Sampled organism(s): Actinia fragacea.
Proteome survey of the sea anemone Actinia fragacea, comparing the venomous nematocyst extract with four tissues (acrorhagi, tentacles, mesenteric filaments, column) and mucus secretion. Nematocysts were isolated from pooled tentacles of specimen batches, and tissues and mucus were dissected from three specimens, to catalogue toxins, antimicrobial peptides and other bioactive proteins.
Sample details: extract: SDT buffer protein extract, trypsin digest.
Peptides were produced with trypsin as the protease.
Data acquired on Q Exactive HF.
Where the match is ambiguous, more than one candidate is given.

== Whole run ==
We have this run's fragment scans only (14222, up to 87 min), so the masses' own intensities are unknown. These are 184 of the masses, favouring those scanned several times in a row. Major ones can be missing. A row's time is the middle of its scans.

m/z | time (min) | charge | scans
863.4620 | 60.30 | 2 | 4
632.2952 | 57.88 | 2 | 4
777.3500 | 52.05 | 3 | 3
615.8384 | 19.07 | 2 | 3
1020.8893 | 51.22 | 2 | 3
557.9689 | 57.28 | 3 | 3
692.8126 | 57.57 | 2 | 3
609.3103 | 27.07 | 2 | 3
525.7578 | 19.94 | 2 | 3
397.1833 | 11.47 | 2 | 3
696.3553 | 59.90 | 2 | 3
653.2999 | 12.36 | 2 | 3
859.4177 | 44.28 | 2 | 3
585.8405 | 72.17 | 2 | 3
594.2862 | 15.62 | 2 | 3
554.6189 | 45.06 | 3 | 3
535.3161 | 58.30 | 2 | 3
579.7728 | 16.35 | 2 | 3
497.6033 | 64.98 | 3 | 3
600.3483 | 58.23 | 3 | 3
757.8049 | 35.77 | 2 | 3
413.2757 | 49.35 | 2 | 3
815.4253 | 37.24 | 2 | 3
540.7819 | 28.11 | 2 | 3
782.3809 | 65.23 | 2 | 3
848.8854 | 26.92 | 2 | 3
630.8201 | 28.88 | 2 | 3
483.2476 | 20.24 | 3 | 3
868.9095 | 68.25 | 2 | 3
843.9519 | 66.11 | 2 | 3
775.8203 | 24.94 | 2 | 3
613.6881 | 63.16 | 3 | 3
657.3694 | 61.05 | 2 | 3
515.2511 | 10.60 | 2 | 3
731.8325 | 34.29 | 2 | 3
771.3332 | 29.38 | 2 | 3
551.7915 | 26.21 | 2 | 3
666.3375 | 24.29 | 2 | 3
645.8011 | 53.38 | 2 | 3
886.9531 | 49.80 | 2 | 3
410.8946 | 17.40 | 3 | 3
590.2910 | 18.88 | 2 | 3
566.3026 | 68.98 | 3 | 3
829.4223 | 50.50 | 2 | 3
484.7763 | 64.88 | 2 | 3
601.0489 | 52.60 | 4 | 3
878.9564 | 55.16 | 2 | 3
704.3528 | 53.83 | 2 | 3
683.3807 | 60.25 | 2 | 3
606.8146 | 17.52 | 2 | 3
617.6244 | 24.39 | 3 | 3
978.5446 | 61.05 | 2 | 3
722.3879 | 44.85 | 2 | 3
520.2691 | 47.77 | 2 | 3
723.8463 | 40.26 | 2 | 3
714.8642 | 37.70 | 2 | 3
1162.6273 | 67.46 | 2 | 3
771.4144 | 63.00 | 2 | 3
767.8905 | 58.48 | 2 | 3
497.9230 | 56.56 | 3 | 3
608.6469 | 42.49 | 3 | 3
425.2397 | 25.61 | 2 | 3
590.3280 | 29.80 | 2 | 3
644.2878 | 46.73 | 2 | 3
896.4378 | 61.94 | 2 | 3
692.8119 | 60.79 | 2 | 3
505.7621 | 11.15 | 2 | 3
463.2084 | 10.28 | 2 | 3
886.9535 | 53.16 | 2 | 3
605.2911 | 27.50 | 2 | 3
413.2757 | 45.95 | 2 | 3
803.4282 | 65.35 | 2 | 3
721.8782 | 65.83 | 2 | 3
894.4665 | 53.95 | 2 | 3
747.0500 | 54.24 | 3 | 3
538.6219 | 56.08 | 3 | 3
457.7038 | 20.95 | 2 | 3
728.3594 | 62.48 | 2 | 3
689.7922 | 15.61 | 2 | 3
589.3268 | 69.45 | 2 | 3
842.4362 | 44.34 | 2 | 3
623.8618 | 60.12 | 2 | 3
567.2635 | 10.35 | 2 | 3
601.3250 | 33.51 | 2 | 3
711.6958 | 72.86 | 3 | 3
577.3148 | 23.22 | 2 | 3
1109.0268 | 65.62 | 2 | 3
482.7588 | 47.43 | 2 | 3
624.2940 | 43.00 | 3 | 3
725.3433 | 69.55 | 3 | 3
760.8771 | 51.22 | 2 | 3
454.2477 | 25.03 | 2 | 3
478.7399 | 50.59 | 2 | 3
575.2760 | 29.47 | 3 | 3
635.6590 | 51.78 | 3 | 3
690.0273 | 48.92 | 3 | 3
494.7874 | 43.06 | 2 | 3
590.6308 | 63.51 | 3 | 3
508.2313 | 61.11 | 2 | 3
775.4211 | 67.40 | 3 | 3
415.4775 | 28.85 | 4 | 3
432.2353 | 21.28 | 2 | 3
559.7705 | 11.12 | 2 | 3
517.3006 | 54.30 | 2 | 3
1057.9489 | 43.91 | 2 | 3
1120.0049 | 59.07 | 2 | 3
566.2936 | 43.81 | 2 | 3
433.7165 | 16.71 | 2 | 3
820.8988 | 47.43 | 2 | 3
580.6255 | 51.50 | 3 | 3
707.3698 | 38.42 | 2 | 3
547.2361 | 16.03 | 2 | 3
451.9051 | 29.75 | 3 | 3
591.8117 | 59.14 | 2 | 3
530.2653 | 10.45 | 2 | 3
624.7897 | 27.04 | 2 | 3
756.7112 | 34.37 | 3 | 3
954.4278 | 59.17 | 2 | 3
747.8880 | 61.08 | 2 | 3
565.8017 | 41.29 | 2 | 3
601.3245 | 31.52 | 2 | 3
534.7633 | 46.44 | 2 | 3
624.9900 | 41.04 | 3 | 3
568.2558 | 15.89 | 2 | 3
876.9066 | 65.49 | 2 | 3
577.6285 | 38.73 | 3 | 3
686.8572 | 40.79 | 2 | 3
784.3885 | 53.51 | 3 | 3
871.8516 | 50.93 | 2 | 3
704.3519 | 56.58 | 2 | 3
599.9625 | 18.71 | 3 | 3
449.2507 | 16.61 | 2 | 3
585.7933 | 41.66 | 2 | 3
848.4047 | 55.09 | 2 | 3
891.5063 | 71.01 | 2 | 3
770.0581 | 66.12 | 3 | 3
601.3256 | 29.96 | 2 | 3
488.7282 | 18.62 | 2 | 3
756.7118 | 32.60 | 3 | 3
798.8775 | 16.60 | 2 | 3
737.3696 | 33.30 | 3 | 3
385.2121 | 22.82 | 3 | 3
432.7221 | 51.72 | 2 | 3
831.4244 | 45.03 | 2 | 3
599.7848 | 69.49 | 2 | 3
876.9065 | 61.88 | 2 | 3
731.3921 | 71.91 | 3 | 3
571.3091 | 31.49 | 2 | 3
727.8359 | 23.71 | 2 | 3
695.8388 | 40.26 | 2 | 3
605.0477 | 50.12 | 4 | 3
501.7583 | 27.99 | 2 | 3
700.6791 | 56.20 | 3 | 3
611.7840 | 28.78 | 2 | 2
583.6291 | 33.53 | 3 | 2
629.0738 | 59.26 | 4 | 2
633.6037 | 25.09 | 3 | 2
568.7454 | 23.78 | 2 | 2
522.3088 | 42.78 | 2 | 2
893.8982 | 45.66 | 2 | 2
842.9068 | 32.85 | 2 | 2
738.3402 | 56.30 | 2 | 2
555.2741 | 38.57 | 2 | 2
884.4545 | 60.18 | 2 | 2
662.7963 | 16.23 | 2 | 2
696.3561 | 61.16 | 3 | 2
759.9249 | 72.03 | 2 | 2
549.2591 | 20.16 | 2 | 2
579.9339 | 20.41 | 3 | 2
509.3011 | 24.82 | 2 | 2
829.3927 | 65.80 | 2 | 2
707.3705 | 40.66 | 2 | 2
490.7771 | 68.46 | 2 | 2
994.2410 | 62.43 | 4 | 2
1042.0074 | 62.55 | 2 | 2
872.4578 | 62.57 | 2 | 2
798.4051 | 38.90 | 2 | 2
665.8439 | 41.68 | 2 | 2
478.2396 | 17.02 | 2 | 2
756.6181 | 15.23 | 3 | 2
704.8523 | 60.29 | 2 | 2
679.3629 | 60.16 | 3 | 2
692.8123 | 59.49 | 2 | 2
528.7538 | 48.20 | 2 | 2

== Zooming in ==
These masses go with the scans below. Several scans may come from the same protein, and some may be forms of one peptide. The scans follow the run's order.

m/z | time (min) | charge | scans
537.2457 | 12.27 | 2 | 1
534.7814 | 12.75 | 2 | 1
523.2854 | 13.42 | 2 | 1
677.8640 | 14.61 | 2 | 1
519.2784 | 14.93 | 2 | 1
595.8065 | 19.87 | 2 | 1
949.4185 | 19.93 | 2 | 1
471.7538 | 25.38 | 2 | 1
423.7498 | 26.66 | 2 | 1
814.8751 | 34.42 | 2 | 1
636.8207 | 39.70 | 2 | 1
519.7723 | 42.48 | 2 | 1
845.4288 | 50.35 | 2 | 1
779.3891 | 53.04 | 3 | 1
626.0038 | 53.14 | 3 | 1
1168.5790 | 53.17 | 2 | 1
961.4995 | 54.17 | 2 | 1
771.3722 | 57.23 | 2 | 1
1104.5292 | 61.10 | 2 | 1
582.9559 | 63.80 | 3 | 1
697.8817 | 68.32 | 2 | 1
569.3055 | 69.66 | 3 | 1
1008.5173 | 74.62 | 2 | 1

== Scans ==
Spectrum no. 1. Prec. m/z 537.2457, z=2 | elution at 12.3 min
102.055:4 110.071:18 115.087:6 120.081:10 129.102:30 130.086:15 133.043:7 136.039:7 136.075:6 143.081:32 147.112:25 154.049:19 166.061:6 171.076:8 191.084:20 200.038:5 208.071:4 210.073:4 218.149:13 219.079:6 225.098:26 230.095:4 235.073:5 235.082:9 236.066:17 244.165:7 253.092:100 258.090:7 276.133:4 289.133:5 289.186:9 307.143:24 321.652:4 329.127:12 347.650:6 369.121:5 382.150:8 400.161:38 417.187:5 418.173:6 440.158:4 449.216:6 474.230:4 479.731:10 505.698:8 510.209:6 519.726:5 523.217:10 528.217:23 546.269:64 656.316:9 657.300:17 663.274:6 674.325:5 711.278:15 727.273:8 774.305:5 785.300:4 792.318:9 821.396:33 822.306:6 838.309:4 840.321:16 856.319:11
Peak assignments: {"147.11": "y1+ +K", "218.15": "y2+ +A", "289.19": "y3+ +A", "449.22": "y4+ +C(+57.02)", "546.27": "y5+ +P", "674.33": "y6+ +Q", "821.40": "y7+ +F", "479.73": "y8++ +H", "253.09": "b2+ +DH", "400.16": "b3+ +F", "528.22": "b4+ +Q", "785.30": "b6+ +PC(+57.02)", "129.10": "y1-H2O+", "130.09": "y1-NH3+", "657.30": "y6-NH3+", "235.08": "b2-H2O+", "382.15": "b3-H2O+", "510.21": "b4-H2O+", "225.10": "a2+", "115.09": "int. AA-CO", "143.08": "int. AA", "230.10": "int. PC(+57.02)-CO", "258.09": "int. PC(+57.02)", "276.13": "int. FQ", "329.13": "int. PC(+57.02)A", "110.07": "imm H", "120.08": "imm F", "133.04": "imm C(cam)"}
Rank 1: DHFQPC(+57.02)AAK
Confidence: 99%
From: Uncharacterized protein LOC116296666 (LOC116296666, A0A6P8I6D5, Actinia tenebrosa)

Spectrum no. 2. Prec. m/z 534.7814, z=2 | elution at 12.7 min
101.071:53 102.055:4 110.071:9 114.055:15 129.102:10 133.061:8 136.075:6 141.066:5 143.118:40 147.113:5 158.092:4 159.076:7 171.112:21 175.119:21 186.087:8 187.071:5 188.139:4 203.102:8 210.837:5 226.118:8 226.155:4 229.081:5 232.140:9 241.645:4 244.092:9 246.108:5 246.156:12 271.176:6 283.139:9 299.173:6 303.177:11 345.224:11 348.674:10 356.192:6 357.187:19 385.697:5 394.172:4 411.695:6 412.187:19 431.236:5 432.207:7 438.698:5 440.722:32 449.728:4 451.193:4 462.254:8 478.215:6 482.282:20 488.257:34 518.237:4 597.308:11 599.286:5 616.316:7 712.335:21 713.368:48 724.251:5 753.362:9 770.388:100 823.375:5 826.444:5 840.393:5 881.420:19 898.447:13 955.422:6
Peak assignments: {"175.12": "y1+ +R", "232.14": "y2+ +G", "303.18": "y3+ +A", "431.24": "y4+ +Q", "488.26": "y5+ +G", "616.32": "y6+ +Q", "713.37": "y7+ +P", "357.19": "y7++", "770.39": "y8+ +G", "385.70": "y8++", "898.45": "y9+ +Q", "449.73": "y9++", "171.11": "b2+ +GL", "299.17": "b3+ +Q", "356.19": "b4+ +G", "158.09": "y1-NH3+", "599.29": "y6-NH3+", "348.67": "y7-NH3++", "753.36": "y8-NH3+", "881.42": "y9-NH3+", "143.12": "a2+", "271.18": "a3+", "186.09": "int. QG", "226.12": "int. PQ", "283.14": "int. QGP", "101.07": "imm Q"}
Rank 1: GLQGPQGQAGR
Confidence: 99%
From: Collagen alpha-1(I) chain-like isoform X1 (LOC116299574, A0A6P8IAA5, Actinia tenebrosa)

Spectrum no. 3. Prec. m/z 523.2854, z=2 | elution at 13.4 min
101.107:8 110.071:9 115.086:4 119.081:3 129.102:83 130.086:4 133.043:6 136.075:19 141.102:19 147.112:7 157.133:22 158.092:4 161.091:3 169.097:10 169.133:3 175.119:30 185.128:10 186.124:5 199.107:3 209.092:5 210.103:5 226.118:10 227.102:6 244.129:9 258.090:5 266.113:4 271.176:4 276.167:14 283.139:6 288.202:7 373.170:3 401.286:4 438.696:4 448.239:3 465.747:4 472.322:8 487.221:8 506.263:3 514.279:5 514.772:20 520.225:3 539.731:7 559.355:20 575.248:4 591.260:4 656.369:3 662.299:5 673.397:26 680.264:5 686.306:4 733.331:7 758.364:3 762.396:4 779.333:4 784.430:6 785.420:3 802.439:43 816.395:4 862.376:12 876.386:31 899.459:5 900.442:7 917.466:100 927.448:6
Peak assignments: {"175.12": "y1+ +R", "288.20": "y2+ +L", "401.29": "y3+ +L", "472.32": "y4+ +A", "559.36": "y5+ +S", "673.40": "y6+ +N", "802.44": "y7+ +E", "917.47": "y8+ +D", "244.13": "b2+ +KD", "373.17": "b3+ +E", "758.36": "b7+", "158.09": "y1-NH3+", "271.18": "y2-NH3+", "656.37": "y6-NH3+", "784.43": "y7-H2O+", "785.42": "y7-NH3+", "899.46": "y8-H2O+", "900.44": "y8-NH3+", "226.12": "b2-H2O+", "227.10": "b2-NH3+", "101.11": "a1+", "514.28": "precursor-H2O++", "514.77": "precursor-NH3++", "157.13": "int. AL-CO", "185.13": "int. AL"}
Rank 1: KDENSALLR
Confidence: 99%
From: Protein phosphatase 1 regulatory subunit 12B-like (LOC116303721, A0A6P8IQ22, Actinia tenebrosa)

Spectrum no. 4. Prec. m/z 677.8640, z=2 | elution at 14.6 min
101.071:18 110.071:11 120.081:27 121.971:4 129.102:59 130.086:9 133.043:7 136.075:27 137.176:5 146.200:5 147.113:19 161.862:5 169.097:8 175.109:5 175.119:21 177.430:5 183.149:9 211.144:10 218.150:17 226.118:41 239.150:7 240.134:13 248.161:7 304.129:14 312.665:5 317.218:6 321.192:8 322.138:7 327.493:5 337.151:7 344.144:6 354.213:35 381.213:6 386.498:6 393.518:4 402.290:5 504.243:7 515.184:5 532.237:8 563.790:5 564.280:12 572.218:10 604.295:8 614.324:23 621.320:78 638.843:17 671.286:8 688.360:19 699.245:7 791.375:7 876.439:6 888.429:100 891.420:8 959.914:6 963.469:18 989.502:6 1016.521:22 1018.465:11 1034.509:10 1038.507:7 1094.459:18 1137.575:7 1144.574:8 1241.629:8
Peak assignments: {"147.11": "y1+ +K", "218.15": "y2+ +A", "317.22": "y3+ +V", "791.38": "y7+", "888.43": "y8+ +P", "1016.52": "y9+ +K", "1144.57": "y10+ +Q", "1241.63": "y11+ +P", "621.32": "y11++", "211.14": "b2+ +IP", "1038.51": "b9+", "1137.58": "b10+ +V", "129.10": "y1-H2O+", "130.09": "y1-NH3+", "563.79": "y10-H2O++", "564.28": "y10-NH3++", "321.19": "b3-H2O+", "183.15": "a2+", "354.21": "int. PQK", "572.22": "int. PSEEE", "671.29": "int. PSEEEV", "101.07": "imm Q"}
Rank 1: IPQKPSEEEVAK
Confidence: 99%
From: Neutral and basic amino acid transport protein rBAT-like (LOC116304662, A0A6P8ITS1, Actinia tenebrosa)

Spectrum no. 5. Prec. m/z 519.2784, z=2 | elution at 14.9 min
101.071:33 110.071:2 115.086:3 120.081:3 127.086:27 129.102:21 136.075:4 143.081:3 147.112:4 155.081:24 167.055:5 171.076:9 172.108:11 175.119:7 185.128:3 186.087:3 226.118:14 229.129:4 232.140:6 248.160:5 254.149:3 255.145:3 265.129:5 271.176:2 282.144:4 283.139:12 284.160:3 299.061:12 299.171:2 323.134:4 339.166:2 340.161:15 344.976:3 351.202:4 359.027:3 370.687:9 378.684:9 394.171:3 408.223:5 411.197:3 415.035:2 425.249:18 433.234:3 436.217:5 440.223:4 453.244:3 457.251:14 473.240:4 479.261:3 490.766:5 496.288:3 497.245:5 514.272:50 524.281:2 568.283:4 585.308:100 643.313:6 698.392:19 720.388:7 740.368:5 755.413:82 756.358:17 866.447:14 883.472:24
Peak assignments: {"175.12": "y1+ +R", "232.14": "y2+ +G", "457.25": "y4+ +PQ", "514.27": "y5+ +G", "585.31": "y6+ +A", "698.39": "y7+ +I", "755.41": "y8+ +G", "883.47": "y9+ +Q", "490.77": "y10++ +P", "155.08": "b2+ +GP", "283.14": "b3+ +Q", "340.16": "b4+ +G", "453.24": "b5+ +I", "524.28": "b6+ +A", "440.22": "y4-NH3+", "497.25": "y5-NH3+", "568.28": "y6-NH3+", "866.45": "y9-NH3+", "265.13": "b3-H2O+", "323.13": "b4-NH3+", "436.22": "b5-NH3+", "127.09": "a2+", "255.15": "a3+", "425.25": "a5+", "496.29": "a6+", "185.13": "int. IA", "186.09": "int. QG", "226.12": "int. PQ", "299.17": "int. QGI", "101.07": "imm Q"}
Rank 1: GPQGIAGPQGR
Confidence: 99%
From: Collagen alpha-1(I) chain-like isoform X1 (LOC116299574, A0A6P8IAA5, Actinia tenebrosa)

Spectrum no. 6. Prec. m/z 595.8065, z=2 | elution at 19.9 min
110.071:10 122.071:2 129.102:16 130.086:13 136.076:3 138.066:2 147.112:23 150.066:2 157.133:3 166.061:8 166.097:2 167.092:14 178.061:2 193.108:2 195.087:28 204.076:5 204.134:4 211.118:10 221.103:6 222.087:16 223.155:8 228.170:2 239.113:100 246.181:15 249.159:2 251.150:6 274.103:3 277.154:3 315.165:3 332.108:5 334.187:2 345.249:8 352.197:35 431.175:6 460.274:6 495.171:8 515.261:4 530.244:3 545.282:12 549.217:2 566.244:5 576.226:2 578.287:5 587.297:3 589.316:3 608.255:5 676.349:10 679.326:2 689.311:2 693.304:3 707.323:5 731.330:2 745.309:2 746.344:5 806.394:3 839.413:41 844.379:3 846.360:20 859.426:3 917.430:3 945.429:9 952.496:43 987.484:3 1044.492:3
Peak assignments: {"147.11": "y1+ +K", "246.18": "y2+ +V", "345.25": "y3+ +V", "460.27": "y4+ +D", "589.32": "y5+ +E", "676.35": "y6+ +S", "839.41": "y7+ +Y", "952.50": "y8+ +I", "545.28": "y9++ +H", "239.11": "b2+ +TH", "352.20": "b3+ +I", "515.26": "b4+ +Y", "731.33": "b6+ +SE", "846.36": "b7+ +D", "945.43": "b8+ +V", "1044.49": "b9+ +V", "129.10": "y1-H2O+", "130.09": "y1-NH3+", "228.17": "y2-H2O+", "221.10": "b2-H2O+", "334.19": "b3-H2O+", "211.12": "a2+", "917.43": "a8+", "587.30": "precursor-NH3++", "223.16": "int. HI-CO", "249.16": "int. IY-CO", "251.15": "int. HI", "277.15": "int. IY", "332.11": "int. SED", "431.18": "int. SEDV", "495.17": "int. YSED", "110.07": "imm H", "136.08": "imm Y"}
Rank 1: THIYSEDVVK
Confidence: 99%
From: Beta-hexosaminidase (LOC116287940, A0A6P8HD84, Actinia tenebrosa)

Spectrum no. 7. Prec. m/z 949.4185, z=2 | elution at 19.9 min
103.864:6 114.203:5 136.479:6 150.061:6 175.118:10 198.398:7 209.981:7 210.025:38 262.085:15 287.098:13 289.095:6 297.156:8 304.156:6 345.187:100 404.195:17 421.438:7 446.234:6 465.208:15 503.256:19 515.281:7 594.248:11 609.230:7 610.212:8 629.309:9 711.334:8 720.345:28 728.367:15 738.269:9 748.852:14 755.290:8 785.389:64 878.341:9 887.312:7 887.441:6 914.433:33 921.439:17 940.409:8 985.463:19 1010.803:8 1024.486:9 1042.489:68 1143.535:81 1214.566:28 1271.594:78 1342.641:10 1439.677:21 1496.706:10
Peak assignments: {"175.12": "y1+ +R", "985.46": "y10+", "1042.49": "y11+ +G", "1143.54": "y12+ +T", "1214.57": "y13+ +A", "1271.59": "y14+ +G", "1342.64": "y15+ +A", "1439.68": "y16+ +P", "720.35": "y16++", "1496.71": "y17+ +G", "748.85": "y17++", "287.10": "b3+ +DGN", "755.29": "b9+", "1024.49": "y11-H2O+", "711.33": "y16-H2O++", "609.23": "b7-H2O+", "610.21": "b7-NH3+", "738.27": "b9-NH3+", "940.41": "precursor-H2O++", "297.16": "int. PAGA"}
Rank 1: DGNDGPAGATGPEGPQGTSGR
Confidence: 99%
From: Collagen alpha-1(I) chain-like isoform X1 (LOC116299574, A0A6P8IAA5, Actinia tenebrosa)

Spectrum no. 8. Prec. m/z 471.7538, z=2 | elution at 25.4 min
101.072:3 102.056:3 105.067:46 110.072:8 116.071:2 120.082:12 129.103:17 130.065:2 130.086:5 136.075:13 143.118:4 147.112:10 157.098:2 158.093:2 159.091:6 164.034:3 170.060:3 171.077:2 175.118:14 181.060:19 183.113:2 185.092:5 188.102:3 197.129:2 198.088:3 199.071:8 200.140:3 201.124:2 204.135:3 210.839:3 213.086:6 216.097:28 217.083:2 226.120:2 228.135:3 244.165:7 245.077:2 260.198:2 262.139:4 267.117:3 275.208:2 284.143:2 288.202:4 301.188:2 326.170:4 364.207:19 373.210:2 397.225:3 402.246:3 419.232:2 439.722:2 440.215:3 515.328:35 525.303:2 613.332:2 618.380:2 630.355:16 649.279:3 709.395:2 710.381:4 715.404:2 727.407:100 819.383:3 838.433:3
Peak assignments: {"175.12": "y1+ +R", "288.20": "y2+ +L", "402.25": "y3+ +N", "515.33": "y4+ +L", "630.36": "y5+ +D", "727.41": "y6+ +P", "364.21": "y6++", "216.10": "b2+ +SQ", "158.09": "y1-NH3+", "613.33": "y5-NH3+", "709.40": "y6-H2O+", "710.38": "y6-NH3+", "838.43": "y7-NH3+", "419.23": "y7-H2O++", "198.09": "b2-H2O+", "199.07": "b2-NH3+", "188.10": "a2+", "185.09": "int. PD-CO", "200.14": "int. LN-CO", "213.09": "int. PD", "226.12": "int. QP", "228.14": "int. LN", "326.17": "int. PDL", "440.22": "int. PDLN", "101.07": "imm Q"}
Rank 1: SQPDLNLR
Confidence: 99%
From: Neutral and basic amino acid transport protein rBAT-like (LOC116304662, A0A6P8ITS1, Actinia tenebrosa)

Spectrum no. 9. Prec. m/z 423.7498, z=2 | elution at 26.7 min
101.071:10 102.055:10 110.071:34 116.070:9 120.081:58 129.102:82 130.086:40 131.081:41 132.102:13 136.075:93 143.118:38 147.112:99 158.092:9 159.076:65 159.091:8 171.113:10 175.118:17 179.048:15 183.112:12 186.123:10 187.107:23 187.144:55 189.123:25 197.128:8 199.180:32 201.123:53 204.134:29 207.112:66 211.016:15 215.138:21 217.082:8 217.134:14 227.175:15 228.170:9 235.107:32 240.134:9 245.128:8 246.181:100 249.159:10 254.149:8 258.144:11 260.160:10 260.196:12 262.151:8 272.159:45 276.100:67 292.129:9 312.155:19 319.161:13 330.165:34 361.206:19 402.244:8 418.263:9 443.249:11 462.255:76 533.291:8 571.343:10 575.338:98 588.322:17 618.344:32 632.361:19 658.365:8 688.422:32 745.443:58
Peak assignments: {"147.11": "y1+ +K", "246.18": "y2+ +V", "361.21": "y3+ +D", "462.26": "y4+ +T", "575.34": "y5+ +I", "688.42": "y6+ +L", "745.44": "y7+ +G", "159.08": "b2+ +TG", "272.16": "b3+ +L", "129.10": "y1-H2O+", "130.09": "y1-NH3+", "228.17": "y2-H2O+", "254.15": "b3-H2O+", "131.08": "a2+", "312.16": "int. ITD-H2O", "330.17": "int. ITD", "443.25": "int. LITD"}
Rank 1: TGLITDVK
Confidence: 99%
From: Neutral and basic amino acid transport protein rBAT-like (LOC116304662, A0A6P8ITS1, Actinia tenebrosa)

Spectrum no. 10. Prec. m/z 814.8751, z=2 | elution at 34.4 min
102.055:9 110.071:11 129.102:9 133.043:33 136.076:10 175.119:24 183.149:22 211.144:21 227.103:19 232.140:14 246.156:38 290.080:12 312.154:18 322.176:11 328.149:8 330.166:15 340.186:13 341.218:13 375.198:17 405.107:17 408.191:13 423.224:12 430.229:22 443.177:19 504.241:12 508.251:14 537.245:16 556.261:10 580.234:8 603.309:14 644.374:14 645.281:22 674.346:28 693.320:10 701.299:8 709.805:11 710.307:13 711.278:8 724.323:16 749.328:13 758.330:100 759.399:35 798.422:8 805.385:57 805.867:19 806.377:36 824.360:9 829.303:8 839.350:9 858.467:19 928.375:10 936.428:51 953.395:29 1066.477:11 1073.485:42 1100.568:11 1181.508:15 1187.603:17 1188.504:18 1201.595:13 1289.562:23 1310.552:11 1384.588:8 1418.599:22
Peak assignments: {"175.12": "y1+ +R", "246.16": "y2+ +A", "375.20": "y3+ +E", "504.24": "y4+ +E", "603.31": "y5+ +V", "674.35": "y6+ +A", "805.39": "y7+ +M", "936.43": "y8+ +M", "1073.49": "y9+ +H", "537.25": "y9++", "1188.50": "y10+ +D", "1289.56": "y11+ +T", "645.28": "y11++", "1418.60": "y12+ +E", "709.81": "y12++", "758.33": "y13++ +P", "211.14": "b2+ +LP", "340.19": "b3+ +E", "556.26": "b5+ +TD", "693.32": "b6+ +H", "824.36": "b7+ +M", "749.33": "y13-H2O++", "322.18": "b3-H2O+", "423.22": "b4-H2O+", "183.15": "a2+", "805.87": "precursor-H2O++", "227.10": "int. PE", "328.15": "int. PET", "443.18": "int. PETD", "580.23": "int. PETDH", "711.28": "int. PETDHM", "102.06": "imm E", "110.07": "imm H", "710.31": "y12++ iso1"}
Rank 1: LPETDHMMAVEEAR
Confidence: 99%
From: Reticulocalbin-3 (LOC116294961, A0A6P8HQ76, Actinia tenebrosa)

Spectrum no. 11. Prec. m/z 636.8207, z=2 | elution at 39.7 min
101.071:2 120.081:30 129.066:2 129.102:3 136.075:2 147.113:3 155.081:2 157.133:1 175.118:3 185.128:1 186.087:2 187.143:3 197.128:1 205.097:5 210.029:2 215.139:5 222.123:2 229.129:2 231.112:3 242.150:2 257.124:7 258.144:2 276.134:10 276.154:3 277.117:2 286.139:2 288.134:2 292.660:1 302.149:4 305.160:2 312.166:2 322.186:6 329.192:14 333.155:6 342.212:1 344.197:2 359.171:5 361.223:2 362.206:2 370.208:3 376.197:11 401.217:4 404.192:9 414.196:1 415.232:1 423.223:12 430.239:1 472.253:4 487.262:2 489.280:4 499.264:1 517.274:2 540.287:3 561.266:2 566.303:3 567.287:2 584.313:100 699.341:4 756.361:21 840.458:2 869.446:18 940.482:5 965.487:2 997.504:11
Peak assignments: {"175.12": "y1+ +R", "329.19": "y3+ +PG", "430.24": "y4+ +T", "487.26": "y5+ +G", "584.31": "y6+ +P", "699.34": "y7+ +D", "756.36": "y8+ +G", "869.45": "y9+ +L", "940.48": "y10+ +A", "997.50": "y11+ +G", "129.07": "b2+ +GA", "276.13": "b3+ +F", "333.16": "b4+ +G", "404.19": "b5+ +A", "517.27": "b6+ +L", "312.17": "y3-NH3+", "566.30": "y6-H2O+", "567.29": "y6-NH3+", "101.07": "a2+", "305.16": "a4+", "376.20": "a5+", "489.28": "a6+", "155.08": "int. PG", "157.13": "int. AL-CO", "185.13": "int. AL", "205.10": "int. FG", "242.15": "int. GAL", "286.14": "int. LGD", "120.08": "imm F"}
Rank 1: GAFGALGDPGTPGR
Confidence: 99%
From: Collagen alpha-1(I) chain-like isoform X1 (LOC116299574, A0A6P8IAA5, Actinia tenebrosa)

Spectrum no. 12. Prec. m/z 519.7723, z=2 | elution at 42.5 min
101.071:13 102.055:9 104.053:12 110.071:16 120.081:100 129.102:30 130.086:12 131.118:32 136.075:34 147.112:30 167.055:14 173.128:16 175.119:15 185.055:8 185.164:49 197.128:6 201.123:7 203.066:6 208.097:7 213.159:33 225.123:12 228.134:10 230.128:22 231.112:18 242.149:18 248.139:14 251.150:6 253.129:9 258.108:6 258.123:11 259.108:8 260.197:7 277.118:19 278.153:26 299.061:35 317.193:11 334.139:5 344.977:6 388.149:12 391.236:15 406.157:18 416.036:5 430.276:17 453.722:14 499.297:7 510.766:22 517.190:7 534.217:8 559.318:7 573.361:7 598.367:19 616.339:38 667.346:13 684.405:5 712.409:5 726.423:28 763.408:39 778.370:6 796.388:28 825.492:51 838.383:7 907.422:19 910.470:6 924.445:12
Peak assignments: {"175.12": "y1+ +R", "317.19": "y3+ +AA", "430.28": "y4+ +I", "559.32": "y5+ +E", "616.34": "y6+ +G", "763.41": "y7+ +F", "910.47": "y8+ +F", "258.12": "b2-H2O+", "259.11": "b2-NH3+", "101.07": "a1+", "248.14": "a2+", "510.77": "precursor-H2O++", "334.14": "int. FGE", "102.06": "imm E", "120.08": "imm F"}
Rank 1: QFFGEIAAR
Confidence: 99%
From: Beta-hexosaminidase (LOC116287940, A0A6P8HD84, Actinia tenebrosa)

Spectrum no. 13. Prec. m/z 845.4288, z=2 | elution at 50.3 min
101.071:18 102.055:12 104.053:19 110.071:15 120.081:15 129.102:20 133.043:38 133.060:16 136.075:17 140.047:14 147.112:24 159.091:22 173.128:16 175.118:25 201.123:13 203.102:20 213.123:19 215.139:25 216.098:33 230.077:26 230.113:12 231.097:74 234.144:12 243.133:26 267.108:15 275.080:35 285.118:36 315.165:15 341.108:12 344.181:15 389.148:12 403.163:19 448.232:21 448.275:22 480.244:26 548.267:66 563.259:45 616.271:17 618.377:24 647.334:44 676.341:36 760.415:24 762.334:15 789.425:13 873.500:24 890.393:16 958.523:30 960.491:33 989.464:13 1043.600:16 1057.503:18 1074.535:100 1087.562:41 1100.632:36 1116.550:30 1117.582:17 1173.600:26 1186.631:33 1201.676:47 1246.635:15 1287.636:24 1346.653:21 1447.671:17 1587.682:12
Peak assignments: {"147.11": "y1+ +K", "548.27": "y5+", "647.33": "y6+ +V", "760.42": "y7+ +I", "873.50": "y8+ +L", "1043.60": "y10+ +GL", "1100.63": "y11+ +G", "1201.68": "y12+ +T", "230.08": "b3+ +GDG", "129.10": "y1-H2O+", "315.17": "y3-H2O+", "216.10": "int. TGG", "101.07": "imm Q", "102.06": "imm E", "104.05": "imm M"}
Rank 1: GDGMQTGGLLIVSQEGK
Confidence: 99%
From: Prostamide/prostaglandin F synthase-like (LOC116296525, A0A6P8I6R0, Actinia tenebrosa)

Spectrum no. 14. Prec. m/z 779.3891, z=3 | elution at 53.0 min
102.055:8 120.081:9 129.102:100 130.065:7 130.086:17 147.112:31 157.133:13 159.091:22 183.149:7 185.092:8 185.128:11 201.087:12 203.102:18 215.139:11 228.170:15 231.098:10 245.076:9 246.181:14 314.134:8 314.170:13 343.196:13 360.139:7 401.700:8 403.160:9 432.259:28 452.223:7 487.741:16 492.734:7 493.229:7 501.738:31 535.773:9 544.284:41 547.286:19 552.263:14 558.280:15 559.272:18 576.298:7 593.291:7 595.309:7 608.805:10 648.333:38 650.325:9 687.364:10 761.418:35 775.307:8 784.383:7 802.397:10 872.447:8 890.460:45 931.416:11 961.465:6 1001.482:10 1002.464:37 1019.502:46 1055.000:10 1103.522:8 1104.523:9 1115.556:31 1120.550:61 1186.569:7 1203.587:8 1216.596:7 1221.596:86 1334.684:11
Peak assignments: {"147.11": "y1+ +K", "246.18": "y2+ +V", "432.26": "y3+ +W", "547.29": "y4+ +D", "648.33": "y5+ +T", "761.42": "y6+ +L", "890.46": "y7+ +E", "1019.50": "y8+ +E", "1120.55": "y9+ +T", "1221.60": "y10+ +T", "1334.68": "y11+ +I", "1055.00": "y18++", "1104.52": "y19++ +V", "228.17": "b2+ +KV", "343.20": "b3+ +D", "559.27": "b5+ +TD", "687.36": "b6+ +K", "802.40": "b7+ +D", "401.70": "b7++", "1002.46": "b9+ +EA", "501.74": "b9++", "1115.56": "b10+ +I", "558.28": "b10++", "1216.60": "b11+ +T", "608.81": "b11++", "129.10": "y1-H2O+", "130.09": "y1-NH3+", "872.45": "y7-H2O+", "1001.48": "y8-H2O+", "1103.52": "y9-NH3+", "552.26": "y9-NH3++", "1203.59": "y10-H2O+", "784.38": "b7-H2O+", "492.73": "b9-H2O++", "493.23": "b9-NH3++", "650.33": "b12-H2O++", "157.13": "int. AI-CO", "185.09": "int. TT-H2O", "185.13": "int. AI", "201.09": "int. EA", "203.10": "int. TT", "215.14": "int. IT", "231.10": "int. TE", "245.08": "int. DE", "314.17": "int. EAI", "360.14": "int. TEE", "403.16": "int. TDW", "102.06": "imm E", "159.09": "imm W"}
Rank 1: KVDTDKDEAITTEELTDWVK
Confidence: 99%
From: Reticulocalbin-3 (LOC116294961, A0A6P8HQ76, Actinia tenebrosa)

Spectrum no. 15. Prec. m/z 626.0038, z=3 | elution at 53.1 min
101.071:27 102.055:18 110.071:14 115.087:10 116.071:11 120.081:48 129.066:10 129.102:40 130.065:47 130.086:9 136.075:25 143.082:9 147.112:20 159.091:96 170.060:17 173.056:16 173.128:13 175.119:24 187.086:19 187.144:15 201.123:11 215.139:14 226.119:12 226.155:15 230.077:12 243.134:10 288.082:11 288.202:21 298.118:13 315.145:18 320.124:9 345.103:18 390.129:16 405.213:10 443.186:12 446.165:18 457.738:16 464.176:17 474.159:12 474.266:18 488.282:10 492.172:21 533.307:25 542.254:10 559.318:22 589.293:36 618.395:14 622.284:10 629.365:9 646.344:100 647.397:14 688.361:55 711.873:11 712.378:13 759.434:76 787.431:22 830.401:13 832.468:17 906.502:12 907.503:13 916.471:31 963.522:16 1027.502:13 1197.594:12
Peak assignments: {"147.11": "y1+ +K", "474.27": "y4+ +NNV", "589.29": "y5+ +D", "688.36": "y6+ +V", "787.43": "y7+ +V", "916.47": "y8+ +E", "533.31": "b4+", "832.47": "b6+ +IW", "129.10": "y1-H2O+", "130.09": "y1-NH3+", "1027.50": "y9-NH3+", "120.08": "b2-H2O++", "629.37": "b5-NH3+", "405.21": "int. QYI", "443.19": "int. VDNN", "101.07": "imm Q", "102.06": "imm E", "136.08": "imm Y", "159.09": "imm W"}
Rank 1: KQYIIWQEVVDNNVK
Confidence: 99%
From: Beta-hexosaminidase (LOC116287940, A0A6P8HD84, Actinia tenebrosa)

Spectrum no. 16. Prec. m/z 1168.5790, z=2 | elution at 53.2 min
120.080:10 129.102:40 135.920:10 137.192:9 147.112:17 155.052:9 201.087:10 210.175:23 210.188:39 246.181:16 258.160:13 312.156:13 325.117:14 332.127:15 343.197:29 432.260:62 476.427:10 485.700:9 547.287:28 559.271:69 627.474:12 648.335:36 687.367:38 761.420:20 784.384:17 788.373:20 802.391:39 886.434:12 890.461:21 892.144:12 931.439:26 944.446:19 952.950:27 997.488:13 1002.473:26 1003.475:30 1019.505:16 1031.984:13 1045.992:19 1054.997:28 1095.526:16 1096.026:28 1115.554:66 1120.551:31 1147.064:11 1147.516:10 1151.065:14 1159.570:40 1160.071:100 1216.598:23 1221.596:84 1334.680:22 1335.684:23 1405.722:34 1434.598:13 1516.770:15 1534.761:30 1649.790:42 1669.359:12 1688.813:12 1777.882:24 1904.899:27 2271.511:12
The same neutral mass as scan 14, at another charge and at about the same time. Shared peaks include that scan's y5+, y6+, y7+, y8+, y9+, y10+, y11+ and y18++.
Peak assignments: {"147.11": "y1+ +K", "246.18": "y2+ +V", "432.26": "y3+ +W", "547.29": "y4+ +D", "648.34": "y5+ +T", "761.42": "y6+ +L", "890.46": "y7+ +E", "1019.51": "y8+ +E", "1120.55": "y9+ +T", "1221.60": "y10+ +T", "1334.68": "y11+ +I", "1405.72": "y12+ +A", "1534.76": "y13+ +E", "1649.79": "y14+ +D", "1777.88": "y15+ +K", "997.49": "y17++ +TD", "1055.00": "y18++ +D", "343.20": "b3+ +KVD", "559.27": "b5+ +TD", "687.37": "b6+ +K", "802.39": "b7+ +D", "931.44": "b8+ +E", "1002.47": "b9+ +A", "1115.55": "b10+ +I", "1216.60": "b11+ +T", "788.37": "b14++ +TEE", "1688.81": "b15+ +L", "1904.90": "b17+ +TD", "952.95": "b17++", "1045.99": "b18++ +W", "1095.53": "b19++ +V", "129.10": "y1-H2O+", "1096.03": "y19-NH3++", "784.38": "b7-H2O+", "886.43": "b16-H2O++", "944.45": "b17-NH3++", "1159.57": "precursor-H2O++", "1160.07": "precursor-NH3++", "201.09": "int. EA", "1003.48": "b9+ iso1", "1335.68": "y11+ iso1"}
Rank 1: KVDTDKDEAITTEELTDWVK
Confidence: 99%
From: Reticulocalbin-3 (LOC116294961, A0A6P8HQ76, Actinia tenebrosa)

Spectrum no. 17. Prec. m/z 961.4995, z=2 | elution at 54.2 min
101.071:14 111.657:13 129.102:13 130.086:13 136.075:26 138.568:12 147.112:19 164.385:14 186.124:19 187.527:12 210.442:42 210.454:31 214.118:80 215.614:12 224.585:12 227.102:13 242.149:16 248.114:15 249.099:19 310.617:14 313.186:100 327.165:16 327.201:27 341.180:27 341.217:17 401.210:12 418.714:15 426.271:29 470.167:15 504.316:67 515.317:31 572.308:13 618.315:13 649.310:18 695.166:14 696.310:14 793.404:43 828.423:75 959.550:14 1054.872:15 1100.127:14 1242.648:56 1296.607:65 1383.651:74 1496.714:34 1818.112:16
Peak assignments: {"147.11": "y1+ +K", "793.40": "y7+", "1296.61": "y11+", "1383.65": "y12+ +S", "1496.71": "y13+ +I", "214.12": "b2+ +VN", "313.19": "b3+ +V", "426.27": "b4+ +I", "129.10": "y1-H2O+", "130.09": "y1-NH3+", "186.12": "a2+", "227.10": "int. EP", "327.20": "int. NVI", "136.08": "imm Y"}
Rank 1: VNVIISPYNEPESYAVK
Confidence: 90%
From: Hemicentin-1-like (LOC116305893, A0A6P8J211, Actinia tenebrosa)

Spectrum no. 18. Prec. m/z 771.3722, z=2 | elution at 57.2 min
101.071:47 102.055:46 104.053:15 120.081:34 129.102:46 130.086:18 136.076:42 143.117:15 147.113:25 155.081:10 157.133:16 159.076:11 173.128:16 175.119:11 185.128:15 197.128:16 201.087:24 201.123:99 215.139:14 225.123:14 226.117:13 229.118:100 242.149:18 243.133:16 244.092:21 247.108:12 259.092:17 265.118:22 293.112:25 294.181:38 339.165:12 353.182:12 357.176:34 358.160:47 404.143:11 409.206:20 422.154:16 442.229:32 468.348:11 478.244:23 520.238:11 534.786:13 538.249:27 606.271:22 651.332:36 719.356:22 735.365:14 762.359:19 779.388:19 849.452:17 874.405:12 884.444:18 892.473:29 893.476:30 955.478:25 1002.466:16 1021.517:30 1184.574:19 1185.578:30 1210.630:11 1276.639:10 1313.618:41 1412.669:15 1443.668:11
Peak assignments: no assignments
Rank 1: no confident match

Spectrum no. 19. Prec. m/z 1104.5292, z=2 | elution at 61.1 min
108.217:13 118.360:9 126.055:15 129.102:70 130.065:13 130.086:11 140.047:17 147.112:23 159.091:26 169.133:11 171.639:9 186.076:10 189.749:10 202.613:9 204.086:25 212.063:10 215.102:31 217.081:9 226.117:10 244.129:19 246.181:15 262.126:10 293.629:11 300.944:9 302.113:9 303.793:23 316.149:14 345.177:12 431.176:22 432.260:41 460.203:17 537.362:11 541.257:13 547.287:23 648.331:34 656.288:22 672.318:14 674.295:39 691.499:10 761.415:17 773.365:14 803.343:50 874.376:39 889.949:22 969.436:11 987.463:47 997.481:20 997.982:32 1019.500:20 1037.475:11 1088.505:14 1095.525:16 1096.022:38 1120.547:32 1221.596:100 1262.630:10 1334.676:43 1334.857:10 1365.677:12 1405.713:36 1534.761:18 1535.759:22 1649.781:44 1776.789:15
Relative to scan 16, this peptide measures about 128.10 Da lighter. Recurring here: scan 16's y8+, y9+, y10+, y11+, y12+, y13+, y14+ and y17++. Moved by the same mass: that scan's b3+ to 215.10 (b2+ here), b5+ to 431.18 (b4+ here), b7+ to 674.30 (b6+ here), b8+ to 803.34 (b7+ here), b9+ to 874.38 (b8+ here).
Peak assignments: {"147.11": "y1+ +K", "246.18": "y2+ +V", "432.26": "y3+ +W", "547.29": "y4+ +D", "648.33": "y5+ +T", "761.42": "y6+ +L", "1019.50": "y8+ +EE", "1120.55": "y9+ +T", "1221.60": "y10+ +T", "1334.68": "y11+ +I", "1405.71": "y12+ +A", "1534.76": "y13+ +E", "1649.78": "y14+ +D", "997.48": "y17++ +TDK", "215.10": "b2+ +VD", "316.15": "b3+ +T", "431.18": "b4+ +D", "674.30": "b6+ +KD", "803.34": "b7+ +E", "874.38": "b8+ +A", "987.46": "b9+ +I", "1088.51": "b10+ +T", "1776.79": "b16+", "129.10": "y1-H2O+", "130.09": "y1-NH3+", "541.26": "b5-H2O+", "656.29": "b6-H2O+", "1095.53": "precursor-H2O++", "1096.02": "precursor-NH3++", "217.08": "int. DT", "244.13": "int. DK", "302.11": "int. DW", "345.18": "int. TDK", "460.20": "int. DTDK", "159.09": "imm W", "997.98": "y17++ iso1", "1535.76": "y13+ iso1"}
Rank 1: VDTDKDEAITTEELTDWVK
Confidence: 99%
From: Reticulocalbin-3 (LOC116294961, A0A6P8HQ76, Actinia tenebrosa)

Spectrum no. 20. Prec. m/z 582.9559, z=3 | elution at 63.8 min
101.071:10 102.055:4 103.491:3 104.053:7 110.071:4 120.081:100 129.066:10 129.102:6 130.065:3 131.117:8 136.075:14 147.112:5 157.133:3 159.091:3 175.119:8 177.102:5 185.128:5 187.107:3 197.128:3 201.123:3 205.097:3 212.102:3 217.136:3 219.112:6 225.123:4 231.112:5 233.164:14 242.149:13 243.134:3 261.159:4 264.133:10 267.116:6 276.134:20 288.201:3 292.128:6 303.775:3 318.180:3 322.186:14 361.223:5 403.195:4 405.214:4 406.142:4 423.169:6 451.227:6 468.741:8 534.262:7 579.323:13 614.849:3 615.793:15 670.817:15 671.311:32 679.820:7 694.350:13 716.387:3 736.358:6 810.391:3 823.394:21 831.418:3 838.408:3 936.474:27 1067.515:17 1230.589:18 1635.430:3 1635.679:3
Peak assignments: {"175.12": "y1+ +R", "322.19": "y2+ +F", "451.23": "y3+ +E", "579.32": "y4+ +K", "694.35": "y5+ +D", "823.39": "y6+ +E", "936.47": "y7+ +L", "468.74": "y7++", "1067.52": "y8+ +M", "534.26": "y8++", "1230.59": "y9+ +Y", "615.79": "y9++", "679.82": "y10++ +Q", "736.36": "y11++ +I", "838.41": "y13++ +GF", "129.07": "b2+ +AG", "276.13": "b3+ +F", "403.20": "y6-H2O++", "670.82": "y10-H2O++", "671.31": "y10-NH3++", "101.07": "a2+", "177.10": "int. GF-CO", "205.10": "int. GF", "225.12": "int. LE-H2O", "233.16": "int. FI-CO", "242.15": "int. IQ", "243.13": "int. LE", "261.16": "int. FI", "264.13": "int. QY-CO", "292.13": "int. QY", "318.18": "int. GFI", "405.21": "int. IQY", "423.17": "int. QYM", "102.06": "imm E", "104.05": "imm M", "120.08": "imm F", "136.08": "imm Y"}
Rank 1: AGFIQYMLEDKEFR
Confidence: 99%
From: Neutral and basic amino acid transport protein rBAT-like (LOC116304662, A0A6P8ITS1, Actinia tenebrosa)

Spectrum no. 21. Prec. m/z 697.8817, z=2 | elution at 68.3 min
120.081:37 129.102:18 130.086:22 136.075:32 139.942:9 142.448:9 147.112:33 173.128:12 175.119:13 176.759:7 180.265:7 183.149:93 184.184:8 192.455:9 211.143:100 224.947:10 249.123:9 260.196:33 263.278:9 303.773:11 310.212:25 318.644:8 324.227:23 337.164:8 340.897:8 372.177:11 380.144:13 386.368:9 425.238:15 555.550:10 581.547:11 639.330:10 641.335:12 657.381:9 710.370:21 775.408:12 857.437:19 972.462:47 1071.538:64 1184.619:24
Peak assignments: {"147.11": "y1+ +K", "260.20": "y2+ +I", "639.33": "y5+ +TYD", "710.37": "y6+ +A", "857.44": "y7+ +F", "972.46": "y8+ +D", "1071.54": "y9+ +V", "1184.62": "y10+ +I", "641.34": "y11++ +P", "211.14": "b2+ +LP", "324.23": "b3+ +I", "129.10": "y1-H2O+", "130.09": "y1-NH3+", "183.15": "a2+", "310.21": "int. PIV", "380.14": "int. TYD", "425.24": "int. PIVD", "120.08": "imm F", "136.08": "imm Y"}
Rank 1: LPIVDFATYDIK
Confidence: 99%
From: Collagen alpha-1(I) chain-like isoform X1 (LOC116299574, A0A6P8IAA5, Actinia tenebrosa)

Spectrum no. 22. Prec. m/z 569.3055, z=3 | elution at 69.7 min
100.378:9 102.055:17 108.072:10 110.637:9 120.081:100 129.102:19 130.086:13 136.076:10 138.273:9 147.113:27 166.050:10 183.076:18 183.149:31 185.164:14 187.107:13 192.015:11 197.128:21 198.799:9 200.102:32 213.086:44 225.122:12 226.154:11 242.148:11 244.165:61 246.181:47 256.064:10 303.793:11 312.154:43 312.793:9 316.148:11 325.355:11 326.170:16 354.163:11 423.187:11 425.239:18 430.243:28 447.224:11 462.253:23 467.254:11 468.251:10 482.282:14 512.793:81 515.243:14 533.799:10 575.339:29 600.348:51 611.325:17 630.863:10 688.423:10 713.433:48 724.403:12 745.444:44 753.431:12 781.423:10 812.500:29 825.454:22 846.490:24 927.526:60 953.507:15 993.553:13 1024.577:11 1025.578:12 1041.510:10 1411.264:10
Against scan 9, this peptide measures about 859.41 Da heavier. Shared peaks include scan 9's y1+, y2+, y4+, y5+, y6+ and y7+.
Peak assignments: {"147.11": "y1+ +K", "246.18": "y2+ +V", "462.25": "y4+ +TD", "575.34": "y5+ +I", "688.42": "y6+ +L", "745.44": "y7+ +G", "846.49": "y8+ +T", "993.55": "y9+ +F", "200.10": "b2+ +AQ", "515.24": "b5+ +SDL", "129.10": "y1-H2O+", "130.09": "y1-NH3+", "183.08": "b2-NH3+", "316.15": "int. SDL", "326.17": "int. DLP", "447.22": "int. PTFT", "120.08": "imm F"}
Rank 1: AQSDLPTFTGLITDVK
Confidence: 99%
From: Neutral and basic amino acid transport protein rBAT-like (LOC116304662, A0A6P8ITS1, Actinia tenebrosa)

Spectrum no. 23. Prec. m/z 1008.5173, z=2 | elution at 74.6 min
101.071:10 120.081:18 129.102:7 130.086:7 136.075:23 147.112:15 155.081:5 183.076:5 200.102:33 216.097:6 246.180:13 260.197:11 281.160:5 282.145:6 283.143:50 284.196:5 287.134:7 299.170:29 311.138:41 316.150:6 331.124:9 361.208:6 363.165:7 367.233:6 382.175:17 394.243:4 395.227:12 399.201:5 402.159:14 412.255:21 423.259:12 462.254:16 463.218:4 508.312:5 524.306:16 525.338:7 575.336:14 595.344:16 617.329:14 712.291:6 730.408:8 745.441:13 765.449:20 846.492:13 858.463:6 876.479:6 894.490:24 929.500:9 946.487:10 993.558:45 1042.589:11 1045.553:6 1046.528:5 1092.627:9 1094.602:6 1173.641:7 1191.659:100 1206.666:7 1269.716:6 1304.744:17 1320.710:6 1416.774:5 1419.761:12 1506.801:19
Compared with scan 22, this peptide measures about 310.13 Da heavier. The peaks in common include that scan's y1+, y2+, y4+, y5+, y7+, y8+ and y9+.
Peak assignments: {"147.11": "y1+ +K", "246.18": "y2+ +V", "361.21": "y3+ +D", "462.25": "y4+ +T", "575.34": "y5+ +I", "745.44": "y7+ +GL", "846.49": "y8+ +T", "993.56": "y9+ +F", "1094.60": "y10+ +T", "1191.66": "y11+ +P", "1304.74": "y12+ +L", "1419.76": "y13+ +D", "1506.80": "y14+ +S", "311.14": "b2+ +FY", "382.18": "b3+ +A", "712.29": "b6+ +QSD", "129.10": "y1-H2O+", "130.09": "y1-NH3+", "1173.64": "y11-H2O+", "283.14": "a2+", "200.10": "int. AQ", "216.10": "int. QS", "284.20": "int. GLI", "287.13": "int. AQS", "316.15": "int. SDL", "331.12": "int. QSD", "363.17": "int. YAQ", "402.16": "int. AQSD", "617.33": "int. PTFTGL", "101.07": "imm Q", "120.08": "imm F", "136.08": "imm Y"}
Rank 1: FYAQSDLPTFTGLITDVK
Confidence: 99%
From: Neutral and basic amino acid transport protein rBAT-like (LOC116304662, A0A6P8ITS1, Actinia tenebrosa)

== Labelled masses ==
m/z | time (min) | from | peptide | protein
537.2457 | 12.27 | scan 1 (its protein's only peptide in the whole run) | DHFQPC(+57.02)AAK | Uncharacterized protein LOC116296666 (A0A6P8I6D5) (rests on one peptide)
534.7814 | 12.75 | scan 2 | GLQGPQGQAGR | Collagen alpha-1(I) chain-like isoform X1 (A0A6P8IAA5)
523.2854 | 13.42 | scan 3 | KDENSALLR | Protein phosphatase 1 regulatory subunit 12B-like (A0A6P8IQ22)
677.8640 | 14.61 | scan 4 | IPQKPSEEEVAK | Neutral and basic amino acid transport protein rBAT-like (A0A6P8ITS1)
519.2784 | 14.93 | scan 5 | GPQGIAGPQGR | Collagen alpha-1(I) chain-like isoform X1 (A0A6P8IAA5)
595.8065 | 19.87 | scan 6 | THIYSEDVVK | Beta-hexosaminidase (A0A6P8HD84)
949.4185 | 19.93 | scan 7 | DGNDGPAGATGPEGPQGTSGR | Collagen alpha-1(I) chain-like isoform X1 (A0A6P8IAA5)
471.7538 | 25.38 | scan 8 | SQPDLNLR | Neutral and basic amino acid transport protein rBAT-like (A0A6P8ITS1)
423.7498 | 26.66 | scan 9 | TGLITDVK | Neutral and basic amino acid transport protein rBAT-like (A0A6P8ITS1)
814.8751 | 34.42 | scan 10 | LPETDHMMAVEEAR | Reticulocalbin-3 (A0A6P8HQ76)
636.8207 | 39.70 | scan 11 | GAFGALGDPGTPGR | Collagen alpha-1(I) chain-like isoform X1 (A0A6P8IAA5)
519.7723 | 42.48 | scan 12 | QFFGEIAAR | Beta-hexosaminidase (A0A6P8HD84)
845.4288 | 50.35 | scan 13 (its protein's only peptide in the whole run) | GDGMQTGGLLIVSQEGK | Prostamide/prostaglandin F synthase-like (A0A6P8I6R0) (rests on one peptide)
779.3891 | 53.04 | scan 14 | KVDTDKDEAITTEELTDWVK | Reticulocalbin-3 (A0A6P8HQ76)
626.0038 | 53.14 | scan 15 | KQYIIWQEVVDNNVK | Beta-hexosaminidase (A0A6P8HD84)
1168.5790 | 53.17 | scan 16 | KVDTDKDEAITTEELTDWVK | Reticulocalbin-3 (A0A6P8HQ76)
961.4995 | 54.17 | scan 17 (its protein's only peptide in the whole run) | VNVIISPYNEPESYAVK | Hemicentin-1-like (A0A6P8J211) (rests on one peptide)
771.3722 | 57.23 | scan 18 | not assigned | -
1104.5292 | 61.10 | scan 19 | VDTDKDEAITTEELTDWVK | Reticulocalbin-3 (A0A6P8HQ76)
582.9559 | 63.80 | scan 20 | AGFIQYMLEDKEFR | Neutral and basic amino acid transport protein rBAT-like (A0A6P8ITS1)
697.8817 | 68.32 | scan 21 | LPIVDFATYDIK | Collagen alpha-1(I) chain-like isoform X1 (A0A6P8IAA5)
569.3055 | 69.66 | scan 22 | AQSDLPTFTGLITDVK | Neutral and basic amino acid transport protein rBAT-like (A0A6P8ITS1)
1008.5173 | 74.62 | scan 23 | FYAQSDLPTFTGLITDVK | Neutral and basic amino acid transport protein rBAT-like (A0A6P8ITS1)

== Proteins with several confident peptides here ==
- Scans 2, 5, 7, 11 and 21: 5 peptides of Collagen alpha-1(I) chain-like isoform X1 (LOC116299574, A0A6P8IAA5, Actinia tenebrosa). These scans cover residues 322-332, 379-389, 532-545, 909-929 and 1634-1645 of its 1659 residues.
- Scans 4, 8, 9, 20, 22 and 23: 6 peptides of Neutral and basic amino acid transport protein rBAT-like (LOC116304662, A0A6P8ITS1, Actinia tenebrosa). These scans cover residues 27-38, 227-234, 259-272 and 333-350 of its 568 residues.
- Scans 6, 12 and 15: 3 peptides of Beta-hexosaminidase (LOC116287940, A0A6P8HD84, Actinia tenebrosa). These scans cover residues 250-259, 322-330 and 387-401 of its 547 residues.
- Scans 10, 14, 16 and 19: 3 peptides of Reticulocalbin-3 (LOC116294961, A0A6P8HQ76, Actinia tenebrosa). These scans cover residues 80-99 and 254-267 of its 310 residues.